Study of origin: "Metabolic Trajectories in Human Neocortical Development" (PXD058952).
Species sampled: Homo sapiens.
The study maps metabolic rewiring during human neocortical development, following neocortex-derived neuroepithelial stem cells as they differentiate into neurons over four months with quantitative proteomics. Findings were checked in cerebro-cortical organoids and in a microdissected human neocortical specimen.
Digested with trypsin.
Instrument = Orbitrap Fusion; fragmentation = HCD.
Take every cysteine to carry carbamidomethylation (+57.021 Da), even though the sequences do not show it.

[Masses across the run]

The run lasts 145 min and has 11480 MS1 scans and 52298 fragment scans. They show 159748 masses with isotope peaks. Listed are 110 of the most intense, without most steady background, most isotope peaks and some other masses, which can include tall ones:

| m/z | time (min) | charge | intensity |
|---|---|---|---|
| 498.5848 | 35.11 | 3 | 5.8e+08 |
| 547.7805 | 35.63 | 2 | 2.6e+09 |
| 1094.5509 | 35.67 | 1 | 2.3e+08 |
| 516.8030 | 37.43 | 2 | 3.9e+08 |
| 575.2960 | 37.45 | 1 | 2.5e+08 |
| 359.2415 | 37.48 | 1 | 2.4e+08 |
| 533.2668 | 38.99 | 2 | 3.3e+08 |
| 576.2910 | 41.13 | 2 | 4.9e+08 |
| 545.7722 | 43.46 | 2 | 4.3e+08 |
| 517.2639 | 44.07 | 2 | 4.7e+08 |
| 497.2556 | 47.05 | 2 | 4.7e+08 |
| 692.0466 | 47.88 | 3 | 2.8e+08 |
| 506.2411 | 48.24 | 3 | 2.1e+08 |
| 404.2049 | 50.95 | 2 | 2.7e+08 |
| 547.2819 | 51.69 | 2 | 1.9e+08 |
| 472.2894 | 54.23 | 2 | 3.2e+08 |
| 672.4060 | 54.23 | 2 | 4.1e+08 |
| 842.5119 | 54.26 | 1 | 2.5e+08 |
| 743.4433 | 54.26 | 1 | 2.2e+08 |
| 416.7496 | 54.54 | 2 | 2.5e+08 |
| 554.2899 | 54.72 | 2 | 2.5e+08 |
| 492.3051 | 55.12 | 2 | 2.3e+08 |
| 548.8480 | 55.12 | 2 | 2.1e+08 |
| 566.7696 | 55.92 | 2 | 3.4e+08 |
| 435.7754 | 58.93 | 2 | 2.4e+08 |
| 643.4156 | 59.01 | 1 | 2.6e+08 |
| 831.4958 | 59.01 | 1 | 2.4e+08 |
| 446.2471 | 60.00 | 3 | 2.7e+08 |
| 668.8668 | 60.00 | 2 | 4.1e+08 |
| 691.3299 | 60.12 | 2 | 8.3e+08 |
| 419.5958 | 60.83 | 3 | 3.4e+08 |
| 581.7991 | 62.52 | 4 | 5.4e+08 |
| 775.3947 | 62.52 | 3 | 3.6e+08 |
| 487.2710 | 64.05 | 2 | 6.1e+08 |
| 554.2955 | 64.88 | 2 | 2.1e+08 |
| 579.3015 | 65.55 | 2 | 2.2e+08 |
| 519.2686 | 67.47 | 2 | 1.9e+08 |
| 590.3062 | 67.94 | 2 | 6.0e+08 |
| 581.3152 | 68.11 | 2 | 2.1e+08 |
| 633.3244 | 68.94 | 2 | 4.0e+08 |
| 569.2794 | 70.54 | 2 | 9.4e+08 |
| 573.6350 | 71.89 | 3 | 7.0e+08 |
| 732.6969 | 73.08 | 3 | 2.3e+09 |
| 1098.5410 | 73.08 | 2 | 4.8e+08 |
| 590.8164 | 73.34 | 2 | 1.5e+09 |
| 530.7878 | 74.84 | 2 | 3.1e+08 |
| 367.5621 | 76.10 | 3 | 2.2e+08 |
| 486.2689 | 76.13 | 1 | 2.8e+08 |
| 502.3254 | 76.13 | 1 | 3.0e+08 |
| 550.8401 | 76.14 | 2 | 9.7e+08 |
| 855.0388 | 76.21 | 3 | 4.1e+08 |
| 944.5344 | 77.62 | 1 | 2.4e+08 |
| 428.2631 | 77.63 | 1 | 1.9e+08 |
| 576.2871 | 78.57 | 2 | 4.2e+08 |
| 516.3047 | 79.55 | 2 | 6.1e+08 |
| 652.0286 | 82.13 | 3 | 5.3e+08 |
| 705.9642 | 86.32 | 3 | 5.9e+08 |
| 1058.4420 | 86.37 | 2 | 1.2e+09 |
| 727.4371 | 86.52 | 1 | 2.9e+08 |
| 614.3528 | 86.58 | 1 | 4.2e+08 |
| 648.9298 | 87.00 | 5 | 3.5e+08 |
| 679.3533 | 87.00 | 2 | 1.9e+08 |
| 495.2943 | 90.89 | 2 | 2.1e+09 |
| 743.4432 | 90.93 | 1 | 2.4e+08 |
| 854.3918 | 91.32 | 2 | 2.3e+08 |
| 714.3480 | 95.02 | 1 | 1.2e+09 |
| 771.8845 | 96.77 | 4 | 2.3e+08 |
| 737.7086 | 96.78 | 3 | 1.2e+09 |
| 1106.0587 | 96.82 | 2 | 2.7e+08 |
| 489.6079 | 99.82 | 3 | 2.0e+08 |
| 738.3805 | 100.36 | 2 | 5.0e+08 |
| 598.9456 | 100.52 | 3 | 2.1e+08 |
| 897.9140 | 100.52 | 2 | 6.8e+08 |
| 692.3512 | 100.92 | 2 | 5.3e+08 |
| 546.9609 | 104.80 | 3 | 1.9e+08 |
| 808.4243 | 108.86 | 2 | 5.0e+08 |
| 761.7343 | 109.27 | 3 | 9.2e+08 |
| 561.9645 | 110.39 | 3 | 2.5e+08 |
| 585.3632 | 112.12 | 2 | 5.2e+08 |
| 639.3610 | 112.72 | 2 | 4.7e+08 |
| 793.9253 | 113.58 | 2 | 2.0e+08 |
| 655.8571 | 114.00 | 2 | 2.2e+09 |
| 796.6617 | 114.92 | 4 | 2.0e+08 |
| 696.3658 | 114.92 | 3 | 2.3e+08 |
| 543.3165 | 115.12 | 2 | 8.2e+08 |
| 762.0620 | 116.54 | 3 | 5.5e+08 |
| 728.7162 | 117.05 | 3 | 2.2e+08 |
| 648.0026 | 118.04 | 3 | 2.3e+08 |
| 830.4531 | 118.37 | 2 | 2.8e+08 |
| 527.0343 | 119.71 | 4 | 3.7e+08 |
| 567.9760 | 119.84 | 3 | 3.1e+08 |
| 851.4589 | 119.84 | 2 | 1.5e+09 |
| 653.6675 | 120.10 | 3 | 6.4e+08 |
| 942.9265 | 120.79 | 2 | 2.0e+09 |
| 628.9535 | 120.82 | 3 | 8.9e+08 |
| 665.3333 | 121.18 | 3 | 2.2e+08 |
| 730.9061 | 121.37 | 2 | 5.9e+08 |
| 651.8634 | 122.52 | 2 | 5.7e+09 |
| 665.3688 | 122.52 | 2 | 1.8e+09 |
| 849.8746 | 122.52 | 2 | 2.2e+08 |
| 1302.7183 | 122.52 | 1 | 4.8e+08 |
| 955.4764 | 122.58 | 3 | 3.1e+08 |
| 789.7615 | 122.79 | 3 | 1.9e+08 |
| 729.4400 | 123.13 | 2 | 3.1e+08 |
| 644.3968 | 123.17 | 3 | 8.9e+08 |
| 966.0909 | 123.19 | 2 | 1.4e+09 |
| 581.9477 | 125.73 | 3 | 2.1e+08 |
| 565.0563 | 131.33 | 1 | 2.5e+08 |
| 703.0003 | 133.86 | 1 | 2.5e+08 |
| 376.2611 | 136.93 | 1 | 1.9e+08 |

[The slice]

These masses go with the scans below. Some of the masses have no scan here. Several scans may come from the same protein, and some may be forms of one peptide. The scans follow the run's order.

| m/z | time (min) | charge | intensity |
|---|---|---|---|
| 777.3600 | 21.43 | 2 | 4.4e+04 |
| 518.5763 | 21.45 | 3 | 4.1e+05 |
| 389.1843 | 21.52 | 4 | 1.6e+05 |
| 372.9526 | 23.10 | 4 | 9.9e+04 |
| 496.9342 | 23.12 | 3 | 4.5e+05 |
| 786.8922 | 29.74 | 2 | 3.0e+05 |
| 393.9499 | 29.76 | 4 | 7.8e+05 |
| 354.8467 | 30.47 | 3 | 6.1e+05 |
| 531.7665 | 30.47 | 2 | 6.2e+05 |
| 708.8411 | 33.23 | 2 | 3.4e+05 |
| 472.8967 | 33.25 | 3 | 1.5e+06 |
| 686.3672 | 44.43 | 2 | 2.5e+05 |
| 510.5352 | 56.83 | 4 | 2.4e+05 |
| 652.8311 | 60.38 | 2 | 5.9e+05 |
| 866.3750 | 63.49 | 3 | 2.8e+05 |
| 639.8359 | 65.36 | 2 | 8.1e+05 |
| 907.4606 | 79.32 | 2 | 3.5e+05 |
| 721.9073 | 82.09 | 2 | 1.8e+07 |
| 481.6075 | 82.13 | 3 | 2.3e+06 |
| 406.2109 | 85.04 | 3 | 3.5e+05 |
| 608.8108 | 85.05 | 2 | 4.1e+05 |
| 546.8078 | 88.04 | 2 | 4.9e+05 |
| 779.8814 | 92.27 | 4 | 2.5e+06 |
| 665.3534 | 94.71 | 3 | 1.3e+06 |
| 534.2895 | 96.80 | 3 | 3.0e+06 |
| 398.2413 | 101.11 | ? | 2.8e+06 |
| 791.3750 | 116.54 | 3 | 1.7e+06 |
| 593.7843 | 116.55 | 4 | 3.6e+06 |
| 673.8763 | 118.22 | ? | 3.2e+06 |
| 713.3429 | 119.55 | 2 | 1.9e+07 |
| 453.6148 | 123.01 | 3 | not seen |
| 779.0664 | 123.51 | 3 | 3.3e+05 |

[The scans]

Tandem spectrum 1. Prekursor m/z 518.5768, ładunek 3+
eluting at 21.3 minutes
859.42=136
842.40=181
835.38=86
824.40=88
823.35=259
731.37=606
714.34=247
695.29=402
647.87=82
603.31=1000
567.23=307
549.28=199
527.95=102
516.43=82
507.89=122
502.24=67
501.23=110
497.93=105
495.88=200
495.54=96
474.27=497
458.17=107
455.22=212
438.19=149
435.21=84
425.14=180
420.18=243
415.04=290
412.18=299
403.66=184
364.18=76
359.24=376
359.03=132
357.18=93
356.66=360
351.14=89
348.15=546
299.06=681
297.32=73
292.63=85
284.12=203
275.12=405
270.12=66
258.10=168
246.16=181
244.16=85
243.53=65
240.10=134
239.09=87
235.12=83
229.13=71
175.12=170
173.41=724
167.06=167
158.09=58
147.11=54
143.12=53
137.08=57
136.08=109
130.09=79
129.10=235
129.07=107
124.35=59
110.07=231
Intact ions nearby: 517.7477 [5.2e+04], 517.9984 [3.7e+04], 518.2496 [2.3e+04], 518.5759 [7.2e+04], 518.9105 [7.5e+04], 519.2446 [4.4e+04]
Interpretation: HHYEQQQEDLAR
Match probability: 0.99
Source protein: Chromodomain-helicase-DNA-binding protein 4 (CHD4, Q14839) (or a close relative)
Fragment annotation: 603.31 y5, 731.37 y6, 348.15 b5(2+), 474.27 y4, 275.12 b2, 695.29 b5, 359.24 y3, 567.23 b4, 412.18 b6(2+), 823.35 b6, 714.34 y6-17, 420.18 b3-18, 110.07 imm(H), 284.12 b4(2+), 403.66 b6-17(2+), 842.40 y7-17, 246.16 y2, 175.12 y1, 438.19 b3, 859.42 y7, 136.08 imm(Y), 357.18 y6-18(2+), 229.13 y2-17, 158.09 y1-17

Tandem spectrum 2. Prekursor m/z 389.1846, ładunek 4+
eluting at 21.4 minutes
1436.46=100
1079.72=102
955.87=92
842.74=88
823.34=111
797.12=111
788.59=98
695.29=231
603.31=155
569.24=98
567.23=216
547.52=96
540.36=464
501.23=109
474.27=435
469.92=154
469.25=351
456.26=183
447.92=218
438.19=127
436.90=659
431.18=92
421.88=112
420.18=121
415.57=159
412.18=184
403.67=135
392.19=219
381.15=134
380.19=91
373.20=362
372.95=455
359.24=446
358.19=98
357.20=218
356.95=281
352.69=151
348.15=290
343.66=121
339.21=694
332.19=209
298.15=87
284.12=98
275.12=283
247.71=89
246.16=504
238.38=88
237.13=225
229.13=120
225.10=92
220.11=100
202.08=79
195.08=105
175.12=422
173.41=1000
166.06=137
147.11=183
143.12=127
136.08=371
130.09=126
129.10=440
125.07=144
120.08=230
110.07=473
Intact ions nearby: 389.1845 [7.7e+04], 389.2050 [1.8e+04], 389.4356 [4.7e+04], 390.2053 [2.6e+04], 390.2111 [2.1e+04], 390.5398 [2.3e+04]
The same neutral mass as scan 1, at another charge and at about the same time. Recurring here: scan 1's b5(2+), b6, b6(2+), y1, y2, y3, y4 and y5.
Interpretation: HHYEQQQEDLAR
Match probability: 0.99
Source protein: Chromodomain-helicase-DNA-binding protein 4 (CHD4, Q14839) (or a close relative)
Fragment annotation: 246.16 y2, 110.07 imm(H), 359.24 y3, 474.27 y4, 175.12 y1, 136.08 imm(Y), 348.15 b5(2+), 275.12 b2, 695.29 b5, 567.23 b4, 412.18 b6(2+), 456.26 y4-18, 603.31 y5, 403.67 b6-17(2+), 438.19 b3, 420.18 b3-18, 229.13 y2-17, 823.34 b6, 284.12 b4(2+)

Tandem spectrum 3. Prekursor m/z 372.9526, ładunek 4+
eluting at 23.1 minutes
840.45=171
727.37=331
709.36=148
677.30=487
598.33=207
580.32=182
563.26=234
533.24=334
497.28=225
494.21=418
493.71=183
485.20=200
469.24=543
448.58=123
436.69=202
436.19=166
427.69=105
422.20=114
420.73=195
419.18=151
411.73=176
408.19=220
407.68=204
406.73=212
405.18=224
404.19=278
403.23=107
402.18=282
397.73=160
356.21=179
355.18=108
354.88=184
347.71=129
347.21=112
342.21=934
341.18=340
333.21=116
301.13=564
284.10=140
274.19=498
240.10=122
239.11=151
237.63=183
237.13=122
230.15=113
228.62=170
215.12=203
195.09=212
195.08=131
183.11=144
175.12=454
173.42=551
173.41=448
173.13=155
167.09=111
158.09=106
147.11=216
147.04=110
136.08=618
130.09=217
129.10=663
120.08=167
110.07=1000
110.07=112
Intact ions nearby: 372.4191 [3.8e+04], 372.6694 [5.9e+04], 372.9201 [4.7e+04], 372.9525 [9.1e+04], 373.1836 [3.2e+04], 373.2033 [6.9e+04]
Interpretation: RKPDTIEVQQM[Oxidation]K
Match probability: 0.99
Source protein: Ezrin (EZR, P15311) (or a close relative)
Fragment annotation: 129.10 y1-18, 533.24 y4-17, 404.19 y3-18, 497.28 b4, 405.18 y3-17, 130.09 y1-17, 147.11 y1, 598.33 b5, 420.73 b7(2+), 580.32 b5-18, 356.21 b6(2+), 411.73 b7-18(2+), 840.45 b7, 422.20 y3, 230.15 y2-64, 347.21 b6-18(2+)

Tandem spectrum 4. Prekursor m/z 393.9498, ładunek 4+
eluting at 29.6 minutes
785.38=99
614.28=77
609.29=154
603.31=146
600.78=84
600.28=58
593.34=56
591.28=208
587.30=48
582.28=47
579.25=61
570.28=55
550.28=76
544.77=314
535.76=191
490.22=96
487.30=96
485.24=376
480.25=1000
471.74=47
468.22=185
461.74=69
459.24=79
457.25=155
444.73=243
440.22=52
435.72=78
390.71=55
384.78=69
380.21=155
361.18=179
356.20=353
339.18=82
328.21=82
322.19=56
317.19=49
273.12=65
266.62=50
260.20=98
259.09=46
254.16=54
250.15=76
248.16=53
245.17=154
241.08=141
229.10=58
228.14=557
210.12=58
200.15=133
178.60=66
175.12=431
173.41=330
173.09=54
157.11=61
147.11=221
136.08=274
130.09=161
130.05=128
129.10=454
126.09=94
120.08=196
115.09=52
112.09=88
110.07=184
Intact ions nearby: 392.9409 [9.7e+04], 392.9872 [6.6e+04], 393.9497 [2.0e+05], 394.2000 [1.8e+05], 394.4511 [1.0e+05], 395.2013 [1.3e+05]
Interpretation: RAQEEAERLEADR
Match probability: 0.99
Source protein: Ezrin (EZR, P15311)
Fragment annotation: 480.25 y8(2+), 228.14 b2, 175.12 y1, 485.24 b4, 356.20 b3, 544.77 y9(2+), 444.73 y7(2+), 535.76 y9-18(2+), 468.22 b4-17, 361.18 y3, 380.21 y6(2+), 457.25 a4, 609.29 y10(2+), 603.31 y5, 241.08 internal EE-18, 200.15 a2, 490.22 y4, 112.09 imm(R-17), 600.78 y10-18(2+) isotope, 328.21 a3, 339.18 b3-17, 435.72 y7-18(2+), 614.28 b5, 178.60 b3(2+), 273.12 y2-17, 157.11 y1-18, 600.28 y10-18(2+), 471.74 y8-17(2+), 259.09 internal EE

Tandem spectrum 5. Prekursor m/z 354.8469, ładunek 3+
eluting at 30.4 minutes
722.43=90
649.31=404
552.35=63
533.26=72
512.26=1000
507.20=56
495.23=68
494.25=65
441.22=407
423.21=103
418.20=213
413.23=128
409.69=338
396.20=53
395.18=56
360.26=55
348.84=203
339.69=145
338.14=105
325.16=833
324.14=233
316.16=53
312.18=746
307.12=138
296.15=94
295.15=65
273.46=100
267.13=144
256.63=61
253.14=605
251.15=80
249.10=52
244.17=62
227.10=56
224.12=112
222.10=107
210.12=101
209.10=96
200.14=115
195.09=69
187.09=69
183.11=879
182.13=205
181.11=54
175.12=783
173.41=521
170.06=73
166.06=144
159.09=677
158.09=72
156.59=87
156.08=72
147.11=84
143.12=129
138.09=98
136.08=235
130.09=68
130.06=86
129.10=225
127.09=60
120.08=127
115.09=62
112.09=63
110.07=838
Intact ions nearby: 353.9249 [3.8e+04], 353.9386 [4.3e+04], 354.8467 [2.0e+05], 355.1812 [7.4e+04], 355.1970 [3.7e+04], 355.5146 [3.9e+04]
Interpretation: QVWHAEHR
Match probability: 0.99
Source protein: Ezrin (EZR, P15311)
Fragment annotation: 512.26 y4, 110.07 imm(H), 325.16 y5(2+), 175.12 y1, 312.18 y2, 159.09 imm(W), 441.22 y3, 649.31 y5, 409.69 y6-17(2+), 324.14 internal WH, 418.20 y6(2+), 348.84 prec-18(3+), 267.13 b4-18(2+), 200.14 a2, 338.14 internal HAE, 423.21 y3-18, 210.12 b2-18, 209.10 internal HA, 296.15 internal WH-28, 156.59 y2(2+), 158.09 y1-17, 533.26 b4-18, 495.23 y4-17, 295.15 y2-17, 494.25 y4-18, 112.09 imm(R-17), 256.63 y4(2+), 395.18 internal WHA, 181.11 internal HA-28, 316.16 y5-18(2+), 396.20 b3-18

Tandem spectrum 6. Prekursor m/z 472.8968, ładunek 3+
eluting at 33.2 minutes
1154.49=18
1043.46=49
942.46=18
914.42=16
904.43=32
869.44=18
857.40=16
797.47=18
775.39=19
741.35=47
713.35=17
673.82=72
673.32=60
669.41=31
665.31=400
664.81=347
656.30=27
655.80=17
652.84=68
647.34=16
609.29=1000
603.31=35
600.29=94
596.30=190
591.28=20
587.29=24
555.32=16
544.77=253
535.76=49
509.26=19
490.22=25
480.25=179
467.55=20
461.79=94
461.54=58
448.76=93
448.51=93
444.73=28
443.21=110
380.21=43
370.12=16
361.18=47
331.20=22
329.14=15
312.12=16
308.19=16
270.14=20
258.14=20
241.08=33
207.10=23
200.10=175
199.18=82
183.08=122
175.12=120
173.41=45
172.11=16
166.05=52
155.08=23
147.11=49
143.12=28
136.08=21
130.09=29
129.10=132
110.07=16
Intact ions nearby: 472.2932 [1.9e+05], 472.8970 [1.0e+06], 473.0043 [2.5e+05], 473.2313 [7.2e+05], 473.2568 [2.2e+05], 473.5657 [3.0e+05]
Relative to scan 4, the neutral mass is about 156.10 Da lighter. Shared peaks include that scan's y3, y4, y5, y6(2+), y7(2+), y8(2+), y9(2+) and y10(2+). Moved by the same mass: that scan's b3 to 200.10 (b2 here), b4 to 329.14 (b3 here).
Interpretation: AQEEAERLEADR
Match probability: 0.99
Source protein: Ezrin (EZR, P15311)
Fragment annotation: 609.29 y10(2+), 665.31 y11-17(2+) isotope, 664.81 y11-17(2+), 544.77 y9(2+), 480.25 y8(2+), 200.10 b2, 183.08 b2-17, 175.12 y1, 600.29 y10-18(2+), 673.82 y11(2+) isotope, 673.32 y11(2+), 535.76 y9-18(2+), 361.18 y3, 380.21 y6(2+), 603.31 y5, 444.73 y7(2+), 490.22 y4, 942.46 y8-17, 172.11 a2, 312.12 b3-17, 329.14 b3

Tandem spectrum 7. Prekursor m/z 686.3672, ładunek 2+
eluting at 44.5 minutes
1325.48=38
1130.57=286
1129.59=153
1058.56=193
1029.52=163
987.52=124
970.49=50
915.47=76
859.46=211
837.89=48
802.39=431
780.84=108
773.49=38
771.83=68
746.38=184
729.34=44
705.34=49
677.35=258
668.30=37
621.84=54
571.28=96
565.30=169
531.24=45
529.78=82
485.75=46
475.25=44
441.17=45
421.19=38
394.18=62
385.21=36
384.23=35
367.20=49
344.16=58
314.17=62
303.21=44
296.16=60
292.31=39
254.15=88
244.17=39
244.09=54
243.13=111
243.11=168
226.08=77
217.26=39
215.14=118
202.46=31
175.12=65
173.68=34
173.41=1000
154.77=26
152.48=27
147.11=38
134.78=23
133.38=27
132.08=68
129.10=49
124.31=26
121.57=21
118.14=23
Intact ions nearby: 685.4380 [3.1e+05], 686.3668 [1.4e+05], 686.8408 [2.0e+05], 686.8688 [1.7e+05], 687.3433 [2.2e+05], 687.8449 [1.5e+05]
Interpretation: ELAAQLNEEAKR
Match probability: 0.99
Source protein: FACT complex subunit SPT16 (SUPT16H, Q9Y5B9)
Fragment annotation: 677.35 prec-18(2+), 859.46 y7, 1058.56 y9, 746.38 y6, 565.30 y10(2+), 1129.59 y10, 987.52 y8, 215.14 a2, 243.13 b2, 529.78 y9(2+), 175.12 y1, 314.17 b3, 296.16 b3-18, 621.84 y11(2+), 970.49 y8-17, 367.20 b4-18, 485.75 y8-17(2+), 303.21 y2, 385.21 b4, 384.23 internal LAAQ

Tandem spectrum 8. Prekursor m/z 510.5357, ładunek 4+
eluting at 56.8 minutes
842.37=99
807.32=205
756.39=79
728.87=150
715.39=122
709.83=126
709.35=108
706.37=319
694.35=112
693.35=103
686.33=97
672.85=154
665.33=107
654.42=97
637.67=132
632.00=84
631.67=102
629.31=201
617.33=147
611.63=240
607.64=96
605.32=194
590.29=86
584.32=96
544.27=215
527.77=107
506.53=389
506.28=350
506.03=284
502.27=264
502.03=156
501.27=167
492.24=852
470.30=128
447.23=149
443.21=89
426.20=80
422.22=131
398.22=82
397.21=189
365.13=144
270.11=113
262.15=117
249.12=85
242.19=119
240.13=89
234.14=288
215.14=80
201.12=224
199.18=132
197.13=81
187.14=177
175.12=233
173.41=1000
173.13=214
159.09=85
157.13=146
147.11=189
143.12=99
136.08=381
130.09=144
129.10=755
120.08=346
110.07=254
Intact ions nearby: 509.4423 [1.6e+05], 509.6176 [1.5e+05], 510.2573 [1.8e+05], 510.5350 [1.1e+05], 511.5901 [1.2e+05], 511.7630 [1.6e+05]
Interpretation: KEVIIAKDEVAHTLTESR
Match probability: 0.99
Source protein: RAC-gamma serine/threonine-protein kinase (AKT3, Q9Y243)
Fragment annotation: 492.24 y4, 506.53 prec-17(4+) isotope, 506.28 prec-17(4+), 706.37 y6, 506.03 prec-18(4+), 110.07 imm(H), 175.12 y1, 629.31 y11(2+), 605.32 y5, 728.87 y13(2+), 637.67 y17(3+), 422.22 y7(2+), 470.30 b4, 262.15 y2, 693.35 y12(2+), 654.42 b6, 240.13 b2-18

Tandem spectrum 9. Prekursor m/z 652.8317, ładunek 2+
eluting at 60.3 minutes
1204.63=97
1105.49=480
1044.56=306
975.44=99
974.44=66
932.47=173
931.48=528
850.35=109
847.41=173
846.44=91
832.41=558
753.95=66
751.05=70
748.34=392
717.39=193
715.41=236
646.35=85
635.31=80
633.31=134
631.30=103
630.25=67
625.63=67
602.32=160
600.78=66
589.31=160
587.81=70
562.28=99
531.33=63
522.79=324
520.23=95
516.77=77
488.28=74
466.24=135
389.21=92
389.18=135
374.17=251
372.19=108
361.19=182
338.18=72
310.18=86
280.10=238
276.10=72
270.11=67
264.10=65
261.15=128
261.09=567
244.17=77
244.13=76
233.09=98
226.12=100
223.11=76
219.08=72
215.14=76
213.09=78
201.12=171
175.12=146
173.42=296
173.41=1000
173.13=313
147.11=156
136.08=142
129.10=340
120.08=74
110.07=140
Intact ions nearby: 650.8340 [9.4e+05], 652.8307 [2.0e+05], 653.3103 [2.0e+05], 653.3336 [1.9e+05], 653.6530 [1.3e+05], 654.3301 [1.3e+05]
Interpretation: MEIVDADEKVR
Match probability: 0.99
Source protein: FACT complex subunit SPT16 (SUPT16H, Q9Y5B9)
Fragment annotation: 261.09 b2, 832.41 y7, 931.48 y8, 522.79 y9(2+), 1044.56 y9, 374.17 b3, 717.39 y6, 175.12 y1, 466.24 y8(2+), 233.09 a2, 646.35 y5, 531.33 y4

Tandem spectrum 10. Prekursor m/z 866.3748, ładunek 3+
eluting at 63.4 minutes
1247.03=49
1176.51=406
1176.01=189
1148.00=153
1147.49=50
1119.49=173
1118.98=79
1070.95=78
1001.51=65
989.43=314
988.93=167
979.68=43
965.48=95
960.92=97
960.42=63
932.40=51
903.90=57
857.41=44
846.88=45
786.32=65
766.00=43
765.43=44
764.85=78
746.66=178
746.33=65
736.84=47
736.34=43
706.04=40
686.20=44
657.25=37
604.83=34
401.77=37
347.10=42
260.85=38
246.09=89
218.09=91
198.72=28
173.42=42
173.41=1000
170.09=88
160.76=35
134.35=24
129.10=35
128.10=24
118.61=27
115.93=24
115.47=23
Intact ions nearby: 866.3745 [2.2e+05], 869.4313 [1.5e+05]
Interpretation: not identified

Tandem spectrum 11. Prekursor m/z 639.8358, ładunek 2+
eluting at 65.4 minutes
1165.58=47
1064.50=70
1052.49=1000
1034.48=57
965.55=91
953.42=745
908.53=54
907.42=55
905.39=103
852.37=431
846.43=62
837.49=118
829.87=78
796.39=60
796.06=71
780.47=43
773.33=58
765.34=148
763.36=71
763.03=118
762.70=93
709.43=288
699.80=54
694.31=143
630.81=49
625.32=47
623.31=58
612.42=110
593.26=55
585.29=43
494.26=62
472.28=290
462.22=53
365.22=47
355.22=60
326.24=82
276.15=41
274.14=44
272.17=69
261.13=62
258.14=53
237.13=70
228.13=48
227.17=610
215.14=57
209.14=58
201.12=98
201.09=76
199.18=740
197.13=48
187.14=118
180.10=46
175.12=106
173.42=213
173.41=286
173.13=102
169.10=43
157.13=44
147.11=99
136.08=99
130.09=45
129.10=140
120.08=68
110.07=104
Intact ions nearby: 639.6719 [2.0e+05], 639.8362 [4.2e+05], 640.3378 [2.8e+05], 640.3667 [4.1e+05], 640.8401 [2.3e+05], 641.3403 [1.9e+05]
Interpretation: LIVTSATMDAEK
Match probability: 0.99
Source protein: Pre-mRNA-splicing factor ATP-dependent RNA helicase PRP16 (DHX38, Q92620)
Fragment annotation: 1052.49 y10, 953.42 y9, 199.18 a2, 227.17 b2, 852.37 y8, 765.34 y7, 694.31 y6, 129.10 y1-18, 173.13 internal VT-28, 147.11 y1, 201.12 internal VT, 326.24 b3, 1034.48 y10-18, 593.26 y5, 462.22 y4, 258.14 y2-18, 1165.58 y11, 130.09 y1-17, 276.15 y2
Probably mixed in: AELGAGAPPAVVAR (2+), giving 175.12 y1, 201.09 b2, 709.43 y7, 780.47 y8, 837.49 y9, 908.53 y10, 965.55 y11

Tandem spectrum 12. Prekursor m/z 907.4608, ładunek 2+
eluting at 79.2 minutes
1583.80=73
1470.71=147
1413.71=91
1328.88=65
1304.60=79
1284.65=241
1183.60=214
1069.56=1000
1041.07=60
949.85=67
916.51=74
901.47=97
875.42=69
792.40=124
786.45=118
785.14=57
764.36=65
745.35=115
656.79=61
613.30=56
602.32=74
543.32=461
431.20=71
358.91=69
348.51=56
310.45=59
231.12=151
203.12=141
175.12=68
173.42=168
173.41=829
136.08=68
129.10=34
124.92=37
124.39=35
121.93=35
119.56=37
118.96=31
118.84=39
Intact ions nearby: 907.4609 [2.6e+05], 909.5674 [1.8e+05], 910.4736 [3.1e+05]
Interpretation: VMLGETNPADSK[Formyl]PGTIR
Match probability: 0.80
Next best: VMLGETNPADS[Formyl]KPGTIR 0.10
Localization is not certain.
Source protein: Isoform 3 of Nucleoside diphosphate kinase B (NME2, P22392-2) (or a close relative)
Fragment annotation for the leading candidate: 1069.56 y10, 543.32 y5, 1284.65 y12, 1183.60 y11, 231.12 b2, 1470.71 y14, 203.12 a2, 792.40 y15(2+), 786.45 y7, 745.35 b7, 901.47 y8, 1413.71 y13, 1583.80 y15, 431.20 internal MLGE, 175.12 y1, 613.30 b6-18

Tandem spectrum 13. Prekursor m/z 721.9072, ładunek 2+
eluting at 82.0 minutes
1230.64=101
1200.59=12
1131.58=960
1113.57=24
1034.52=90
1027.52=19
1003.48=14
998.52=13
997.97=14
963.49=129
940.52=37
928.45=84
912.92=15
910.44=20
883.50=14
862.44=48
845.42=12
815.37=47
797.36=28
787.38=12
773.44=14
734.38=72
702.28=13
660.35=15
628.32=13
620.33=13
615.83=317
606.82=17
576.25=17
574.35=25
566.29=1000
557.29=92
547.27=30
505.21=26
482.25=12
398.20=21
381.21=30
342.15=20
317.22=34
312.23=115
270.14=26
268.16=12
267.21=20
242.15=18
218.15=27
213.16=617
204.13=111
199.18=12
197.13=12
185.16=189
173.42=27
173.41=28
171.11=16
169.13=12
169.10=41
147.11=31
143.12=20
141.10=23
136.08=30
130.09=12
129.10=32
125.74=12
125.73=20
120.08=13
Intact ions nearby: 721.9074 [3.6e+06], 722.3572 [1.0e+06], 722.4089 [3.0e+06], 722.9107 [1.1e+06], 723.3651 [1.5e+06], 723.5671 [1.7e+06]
Interpretation: LVVPATQCGSLIGK
Match probability: 0.99
Source protein: Poly(rC)-binding protein 1 (PCBP1, Q15365)
Fragment annotation: 566.29 y11(2+), 1131.58 y11, 213.16 b2, 615.83 y12(2+), 185.16 a2, 963.49 y9, 312.23 b3, 204.13 y2, 1230.64 y12, 557.29 y11-18(2+), 1034.52 y10, 734.38 y7, 862.44 y8, 169.10 internal PA, 317.22 y3, 129.10 y1-18, 147.11 y1, 270.14 internal PAT, 574.35 y6, 1113.57 y11-18, 141.10 internal PA-28, 398.20 internal PATQ, 143.12 internal IG-28, 606.82 y12-18(2+), 171.11 internal IG, 482.25 y9(2+), 197.13 internal VP, 169.13 internal VP-28, 845.42 y8-17, 268.16 internal VPA, 130.09 y1-17

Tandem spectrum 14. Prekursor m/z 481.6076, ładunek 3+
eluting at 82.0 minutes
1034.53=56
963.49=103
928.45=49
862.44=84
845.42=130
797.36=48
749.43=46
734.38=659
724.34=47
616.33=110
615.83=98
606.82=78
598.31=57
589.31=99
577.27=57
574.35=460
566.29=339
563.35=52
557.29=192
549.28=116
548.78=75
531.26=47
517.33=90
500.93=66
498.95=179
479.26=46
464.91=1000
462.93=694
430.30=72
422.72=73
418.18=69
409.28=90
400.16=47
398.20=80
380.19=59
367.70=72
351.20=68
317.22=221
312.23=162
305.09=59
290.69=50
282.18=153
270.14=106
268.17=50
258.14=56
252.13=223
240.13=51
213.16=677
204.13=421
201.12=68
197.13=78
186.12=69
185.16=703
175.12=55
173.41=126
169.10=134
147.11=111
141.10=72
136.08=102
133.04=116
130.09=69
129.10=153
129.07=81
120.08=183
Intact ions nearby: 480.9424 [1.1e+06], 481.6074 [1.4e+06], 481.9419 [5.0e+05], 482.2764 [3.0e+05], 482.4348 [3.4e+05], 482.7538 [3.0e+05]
The same neutral mass as scan 13, at another charge and at about the same time. The peaks in common include scan 13's y3, y6, y7, y8, y9, y10, y11(2+) and y12(2+).
Interpretation: LVVPATQCGSLIGK
Match probability: 0.99
Source protein: Poly(rC)-binding protein 1 (PCBP1, Q15365)
Fragment annotation: 185.16 a2, 213.16 b2, 734.38 y7, 574.35 y6, 204.13 y2, 566.29 y11(2+), 252.13 internal PAT-18, 317.22 y3, 557.29 y11-18(2+), 312.23 b3, 129.10 y1-18, 169.10 internal PA, 845.42 y8-17, 133.04 imm(C(cam)), 147.11 y1, 616.33 y12(2+) isotope, 270.14 internal PAT, 963.49 y9, 615.83 y12(2+), 409.28 b4, 517.33 y5, 862.44 y8, 398.20 internal PATQ, 606.82 y12-18(2+), 197.13 internal VP, 422.72 y8-18(2+), 367.70 y7(2+), 141.10 internal PA-28, 430.30 y4, 130.09 y1-17, 418.18 internal CGSL, 186.12 y2-18, 201.12 internal SL, 305.09 internal CGS, 258.14 internal GSL, 1034.53 y10, 563.35 b6-18, 240.13 internal GSL-18, 268.17 internal VPA

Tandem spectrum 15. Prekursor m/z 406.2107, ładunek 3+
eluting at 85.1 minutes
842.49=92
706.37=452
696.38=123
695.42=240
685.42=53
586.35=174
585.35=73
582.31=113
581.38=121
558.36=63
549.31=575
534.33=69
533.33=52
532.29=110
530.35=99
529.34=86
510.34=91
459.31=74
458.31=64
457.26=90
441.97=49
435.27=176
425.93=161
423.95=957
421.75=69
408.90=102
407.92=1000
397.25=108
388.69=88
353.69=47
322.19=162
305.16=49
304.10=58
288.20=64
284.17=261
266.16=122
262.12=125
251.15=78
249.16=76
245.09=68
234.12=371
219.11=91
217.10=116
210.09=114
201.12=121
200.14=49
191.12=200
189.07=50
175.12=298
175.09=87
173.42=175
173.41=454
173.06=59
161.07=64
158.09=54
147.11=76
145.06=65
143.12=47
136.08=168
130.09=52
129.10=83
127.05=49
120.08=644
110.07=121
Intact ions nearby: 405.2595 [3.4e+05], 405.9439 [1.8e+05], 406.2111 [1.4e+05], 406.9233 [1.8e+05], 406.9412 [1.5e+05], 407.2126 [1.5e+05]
Interpretation: DGMAFNALIHK
Match probability: 0.99
Source protein: Spectrin beta chain, non-erythrocytic 1 (SPTBN1, Q01082)
Fragment annotation: 120.08 imm(F), 284.17 y2, 695.42 y6, 435.27 internal ALIH, 266.16 y2-18, 581.38 y5, 110.07 imm(H), 397.25 y3, 842.49 y7, 510.34 y4, 457.26 y8(2+), 129.10 y1-18, 147.11 y1, 421.75 y7(2+), 145.06 a2, 173.06 b2, 304.10 b3, 130.09 y1-17

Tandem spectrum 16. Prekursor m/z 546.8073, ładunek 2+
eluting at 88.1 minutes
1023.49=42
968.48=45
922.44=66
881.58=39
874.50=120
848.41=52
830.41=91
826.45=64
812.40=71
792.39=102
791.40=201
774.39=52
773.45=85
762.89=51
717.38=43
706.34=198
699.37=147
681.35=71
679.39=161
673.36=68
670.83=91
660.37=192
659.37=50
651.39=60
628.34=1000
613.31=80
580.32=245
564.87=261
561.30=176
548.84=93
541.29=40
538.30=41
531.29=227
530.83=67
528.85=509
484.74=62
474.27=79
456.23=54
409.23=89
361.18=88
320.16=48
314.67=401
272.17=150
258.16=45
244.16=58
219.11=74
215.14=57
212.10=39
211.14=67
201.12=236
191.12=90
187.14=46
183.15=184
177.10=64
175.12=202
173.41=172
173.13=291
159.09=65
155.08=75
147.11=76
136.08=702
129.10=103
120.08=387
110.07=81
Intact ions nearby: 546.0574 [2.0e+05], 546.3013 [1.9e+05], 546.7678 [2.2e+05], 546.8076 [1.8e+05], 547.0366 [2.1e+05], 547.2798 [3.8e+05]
Interpretation: AFTLVSAVER
Match probability: 0.99
Source protein: Transforming growth factor-beta receptor-associated protein 1 (TGFBRAP1, Q8WUH2)
Fragment annotation: 120.08 imm(F), 175.12 y1, 660.37 y6, 561.30 y5, 874.50 y8, 191.12 a2, 773.45 y7, 474.27 y4, 219.11 b2, 320.16 b3

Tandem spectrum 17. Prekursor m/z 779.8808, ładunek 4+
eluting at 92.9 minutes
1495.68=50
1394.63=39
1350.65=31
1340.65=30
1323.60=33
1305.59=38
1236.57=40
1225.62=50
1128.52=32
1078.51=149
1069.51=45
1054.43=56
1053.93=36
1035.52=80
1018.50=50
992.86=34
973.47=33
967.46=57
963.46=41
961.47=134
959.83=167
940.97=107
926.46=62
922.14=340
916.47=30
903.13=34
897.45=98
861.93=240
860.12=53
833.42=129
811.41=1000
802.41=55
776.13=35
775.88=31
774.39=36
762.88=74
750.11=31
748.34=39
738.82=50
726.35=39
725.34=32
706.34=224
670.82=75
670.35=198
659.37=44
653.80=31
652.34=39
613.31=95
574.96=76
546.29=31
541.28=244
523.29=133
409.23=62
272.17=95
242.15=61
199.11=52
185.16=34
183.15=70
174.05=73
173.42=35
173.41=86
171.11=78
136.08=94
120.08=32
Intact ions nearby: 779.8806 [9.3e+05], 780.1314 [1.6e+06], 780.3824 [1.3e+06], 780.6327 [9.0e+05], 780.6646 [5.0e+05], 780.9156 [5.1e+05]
Interpretation: not identified

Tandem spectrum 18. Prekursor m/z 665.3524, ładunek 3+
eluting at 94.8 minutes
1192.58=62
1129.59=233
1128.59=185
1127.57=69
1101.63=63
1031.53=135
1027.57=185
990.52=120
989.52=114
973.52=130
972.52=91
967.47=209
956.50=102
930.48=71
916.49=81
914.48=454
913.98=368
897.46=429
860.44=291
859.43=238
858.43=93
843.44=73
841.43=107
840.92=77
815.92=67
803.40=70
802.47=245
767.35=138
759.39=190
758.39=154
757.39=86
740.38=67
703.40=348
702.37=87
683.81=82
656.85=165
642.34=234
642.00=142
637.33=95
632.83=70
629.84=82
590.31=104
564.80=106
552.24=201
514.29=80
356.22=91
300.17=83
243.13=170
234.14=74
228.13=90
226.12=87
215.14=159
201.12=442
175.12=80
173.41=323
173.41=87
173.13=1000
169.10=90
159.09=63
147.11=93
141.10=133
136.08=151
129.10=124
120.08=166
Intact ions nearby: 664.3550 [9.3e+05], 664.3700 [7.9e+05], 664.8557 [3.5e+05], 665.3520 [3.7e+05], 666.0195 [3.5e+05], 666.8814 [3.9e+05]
Interpretation: SILAMHAQDPQVLDQLSK
Match probability: 0.90
Source protein: LIM domain-binding protein 2 (LDB2, O43679)
Fragment annotation: 173.13 a2, 201.12 b2, 897.46 y16(2+), 703.40 y6, 802.47 y7, 967.47 b9, 1027.57 y9, 129.10 y1-18, 841.43 y15(2+) isotope, 590.31 y5, 147.11 y1, 514.29 y9(2+), 840.92 y15(2+), 234.14 y2, 1192.58 b11

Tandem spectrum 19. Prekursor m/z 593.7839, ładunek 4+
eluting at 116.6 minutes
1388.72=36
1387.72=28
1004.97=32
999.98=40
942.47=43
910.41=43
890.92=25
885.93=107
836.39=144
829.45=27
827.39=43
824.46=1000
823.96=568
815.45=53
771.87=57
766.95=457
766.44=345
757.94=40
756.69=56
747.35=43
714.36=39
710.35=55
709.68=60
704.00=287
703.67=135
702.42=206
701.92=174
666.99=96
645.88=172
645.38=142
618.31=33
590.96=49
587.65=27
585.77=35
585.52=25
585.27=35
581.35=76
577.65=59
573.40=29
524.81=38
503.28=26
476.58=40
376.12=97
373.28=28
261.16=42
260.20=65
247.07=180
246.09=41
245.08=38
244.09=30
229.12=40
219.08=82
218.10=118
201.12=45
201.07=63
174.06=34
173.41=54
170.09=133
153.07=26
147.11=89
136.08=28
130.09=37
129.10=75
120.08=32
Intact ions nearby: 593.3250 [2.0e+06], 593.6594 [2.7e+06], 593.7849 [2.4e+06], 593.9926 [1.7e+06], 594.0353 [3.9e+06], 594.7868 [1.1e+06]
Interpretation: NMQDLVEDFKNKYEDEINK
Match probability: 0.99
Source protein: Keratin, type II cytoskeletal 5 (KRT5, P13647) (or a close relative), a common contaminant
Fragment annotation: 836.39 y13(2+), 218.10 a2, 885.93 y14(2+), 666.99 y16(3+), 147.11 y1, 129.10 y1-18, 709.68 y17(3+), 771.87 y12(2+), 590.96 y14(3+), 942.47 y15(2+), 747.35 y6, 827.39 y13-18(2+), 910.41 y7, 261.16 y2, 246.09 b2, 999.98 y16(2+), 476.58 y11(3+), 714.36 y11(2+), 130.09 y1-17, 618.31 y5, 120.08 imm(F), 136.08 imm(Y), 503.28 y4

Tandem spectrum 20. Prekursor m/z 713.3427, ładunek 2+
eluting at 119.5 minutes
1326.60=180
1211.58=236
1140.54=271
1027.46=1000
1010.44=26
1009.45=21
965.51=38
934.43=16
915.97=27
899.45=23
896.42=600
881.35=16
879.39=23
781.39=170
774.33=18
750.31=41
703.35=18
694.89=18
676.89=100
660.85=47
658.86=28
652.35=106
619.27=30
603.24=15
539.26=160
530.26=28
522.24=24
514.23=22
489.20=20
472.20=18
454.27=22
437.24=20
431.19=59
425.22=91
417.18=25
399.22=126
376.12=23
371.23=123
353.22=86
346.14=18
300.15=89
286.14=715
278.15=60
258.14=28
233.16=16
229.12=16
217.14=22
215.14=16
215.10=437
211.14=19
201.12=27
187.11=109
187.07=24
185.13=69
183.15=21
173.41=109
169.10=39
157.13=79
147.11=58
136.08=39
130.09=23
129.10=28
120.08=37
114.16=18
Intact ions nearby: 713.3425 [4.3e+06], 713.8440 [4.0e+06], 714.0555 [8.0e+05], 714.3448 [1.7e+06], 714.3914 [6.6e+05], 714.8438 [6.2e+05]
Interpretation: VDALMDEINFMK
Match probability: 0.99
Source protein: Keratin, type II cytoskeletal 5 (KRT5, P13647) (or a close relative), a common contaminant
Fragment annotation: 1027.46 y8, 286.14 b3, 896.42 y7, 215.10 b2, 1140.54 y9, 1211.58 y10, 1326.60 y11, 781.39 y6, 539.26 y4, 399.22 b4, 371.23 a4, 187.11 a2, 652.35 y5, 425.22 y3, 300.15 internal DAL, 157.13 internal AL-28, 185.13 internal AL, 278.15 y2, 431.19 internal DALM, 147.11 y1, 120.08 imm(F), 129.10 y1-18, 530.26 b5, 258.14 a3, 1010.44 y8-17, 187.07 internal DA, 522.24 y4-17, 376.12 internal MDE, 879.39 y7-17, 130.09 y1-17, 514.23 y8(2+), 1009.45 y8-18, 489.20 internal LMDE, 472.20 internal DEIN, 774.33 b7

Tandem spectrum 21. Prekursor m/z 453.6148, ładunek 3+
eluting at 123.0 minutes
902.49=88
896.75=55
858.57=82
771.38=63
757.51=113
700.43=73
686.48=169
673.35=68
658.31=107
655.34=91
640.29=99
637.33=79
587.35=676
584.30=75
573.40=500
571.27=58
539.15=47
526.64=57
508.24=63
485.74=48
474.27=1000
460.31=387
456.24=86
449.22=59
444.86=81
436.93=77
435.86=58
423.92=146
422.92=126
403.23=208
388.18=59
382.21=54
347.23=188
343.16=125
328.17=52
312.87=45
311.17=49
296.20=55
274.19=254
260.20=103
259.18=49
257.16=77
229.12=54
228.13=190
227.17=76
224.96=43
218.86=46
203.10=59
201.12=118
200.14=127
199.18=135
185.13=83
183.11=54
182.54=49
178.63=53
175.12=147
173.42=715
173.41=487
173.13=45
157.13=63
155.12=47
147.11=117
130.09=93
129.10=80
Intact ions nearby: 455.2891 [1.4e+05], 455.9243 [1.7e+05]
Interpretation: TTQGLTALLLSLK
Match probability: 0.99
Source protein: Vacuolar protein sorting-associated protein 45 (VPS45, Q9NRW7)
Fragment annotation: 573.40 y5, 460.31 y4, 347.23 y3, 686.48 y6, 147.11 y1, 757.51 y7, 260.20 y2, 130.09 y1-17, 655.34 b7-18, 858.57 y8, 129.10 y1-18, 584.30 b6-18, 673.35 b7, 388.18 b4, 203.10 b2

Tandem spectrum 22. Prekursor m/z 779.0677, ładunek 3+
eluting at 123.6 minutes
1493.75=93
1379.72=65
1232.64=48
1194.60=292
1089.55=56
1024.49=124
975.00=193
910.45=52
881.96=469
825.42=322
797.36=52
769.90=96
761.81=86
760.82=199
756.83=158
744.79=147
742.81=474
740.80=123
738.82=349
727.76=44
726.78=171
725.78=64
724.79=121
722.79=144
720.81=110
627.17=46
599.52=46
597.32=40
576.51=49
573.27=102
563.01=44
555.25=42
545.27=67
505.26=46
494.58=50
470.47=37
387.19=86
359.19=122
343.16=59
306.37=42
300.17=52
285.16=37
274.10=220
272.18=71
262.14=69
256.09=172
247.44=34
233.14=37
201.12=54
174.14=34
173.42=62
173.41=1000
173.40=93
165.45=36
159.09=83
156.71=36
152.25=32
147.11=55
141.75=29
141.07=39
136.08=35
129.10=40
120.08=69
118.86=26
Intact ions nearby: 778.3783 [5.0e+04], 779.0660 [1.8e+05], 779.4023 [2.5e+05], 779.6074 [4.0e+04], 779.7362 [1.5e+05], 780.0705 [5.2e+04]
Interpretation: GTDLWLGVDALGLNIYEKDDK
Match probability: 0.99
Source protein: Ezrin (EZR, P15311)
Fragment annotation: 881.96 y16(2+), 825.42 y15(2+), 1194.60 y10, 274.10 b3, 975.00 y17(2+), 256.09 b3-18, 1024.49 y8, 359.19 a4, 573.27 b5, 1493.75 y13, 387.19 b4, 159.09 imm(W), 262.14 y2, 545.27 a5, 343.16 internal GVDA, 147.11 y1, 910.45 y7, 797.36 y6, 505.26 y4, 555.25 b5-18, 129.10 y1-18, 141.07 b2-18, 136.08 imm(Y)

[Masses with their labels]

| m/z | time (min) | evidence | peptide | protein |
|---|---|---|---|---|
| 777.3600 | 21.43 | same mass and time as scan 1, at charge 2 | HHYEQQQEDLAR | CHD4 (or a close relative) |
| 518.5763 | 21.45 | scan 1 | HHYEQQQEDLAR | CHD4 (or a close relative) |
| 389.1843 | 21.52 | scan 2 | HHYEQQQEDLAR | CHD4 (or a close relative) |
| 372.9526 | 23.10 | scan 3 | RKPDTIEVQQM[Oxidation]K | EZR (or a close relative) |
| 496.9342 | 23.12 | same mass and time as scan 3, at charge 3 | RKPDTIEVQQM[Oxidation]K | EZR (or a close relative) |
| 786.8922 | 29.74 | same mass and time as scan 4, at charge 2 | RAQEEAERLEADR | EZR |
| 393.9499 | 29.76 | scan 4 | RAQEEAERLEADR | EZR |
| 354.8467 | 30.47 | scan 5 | QVWHAEHR | EZR |
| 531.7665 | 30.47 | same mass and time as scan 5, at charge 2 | QVWHAEHR | EZR |
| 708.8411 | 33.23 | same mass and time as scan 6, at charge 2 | AQEEAERLEADR | EZR |
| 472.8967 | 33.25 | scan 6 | AQEEAERLEADR | EZR |
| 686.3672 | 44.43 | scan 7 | ELAAQLNEEAKR | SUPT16H |
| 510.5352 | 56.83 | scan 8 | KEVIIAKDEVAHTLTESR | AKT3 |
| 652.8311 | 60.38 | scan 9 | MEIVDADEKVR | SUPT16H |
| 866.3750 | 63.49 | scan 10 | no label | - |
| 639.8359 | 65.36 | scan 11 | LIVTSATMDAEK | DHX38 |
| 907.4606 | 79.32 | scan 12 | VMLGETNPADSK[Formyl]PGTIR (site uncertain) | NME2 (or a close relative) |
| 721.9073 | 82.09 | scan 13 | LVVPATQCGSLIGK | PCBP1 |
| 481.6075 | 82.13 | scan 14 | LVVPATQCGSLIGK | PCBP1 |
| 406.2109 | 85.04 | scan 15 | DGMAFNALIHK | SPTBN1 |
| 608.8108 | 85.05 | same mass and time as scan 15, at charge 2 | DGMAFNALIHK | SPTBN1 |
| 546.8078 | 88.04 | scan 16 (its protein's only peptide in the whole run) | AFTLVSAVER | TGFBRAP1 (rests on one peptide) |
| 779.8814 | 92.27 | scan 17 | no label | - |
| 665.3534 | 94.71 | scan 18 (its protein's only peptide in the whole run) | SILAMHAQDPQVLDQLSK | LDB2 (rests on one peptide) |
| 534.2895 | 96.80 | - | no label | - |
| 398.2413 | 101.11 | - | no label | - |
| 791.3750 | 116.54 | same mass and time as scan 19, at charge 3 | NMQDLVEDFKNKYEDEINK | KRT5 (or a close relative), a contaminant |
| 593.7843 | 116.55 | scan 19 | NMQDLVEDFKNKYEDEINK | KRT5 (or a close relative), a contaminant |
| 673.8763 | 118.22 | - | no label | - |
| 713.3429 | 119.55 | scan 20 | VDALMDEINFMK | KRT5 (or a close relative), a contaminant |
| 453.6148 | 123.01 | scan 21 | TTQGLTALLLSLK | VPS45 |
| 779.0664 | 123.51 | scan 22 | GTDLWLGVDALGLNIYEKDDK | EZR |

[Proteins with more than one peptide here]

- Scans 3, 4, 5, 6 and 22: 5 peptides of Ezrin (EZR, P15311). These scans cover residues 173-180, 213-233, 295-306 and 381-393 of its 586 residues. 1 of the peptides could also come from a close relative.
- Scans 7 and 9: 2 peptides of FACT complex subunit SPT16 (SUPT16H, Q9Y5B9). These scans cover residues 203-213 and 480-491 of its 1047 residues.
- Scans 19 and 20: 2 peptides of Keratin, type II cytoskeletal 5 (KRT5, P13647), a common contaminant. These scans cover residues 246-264 and 293-304 of its 590 residues.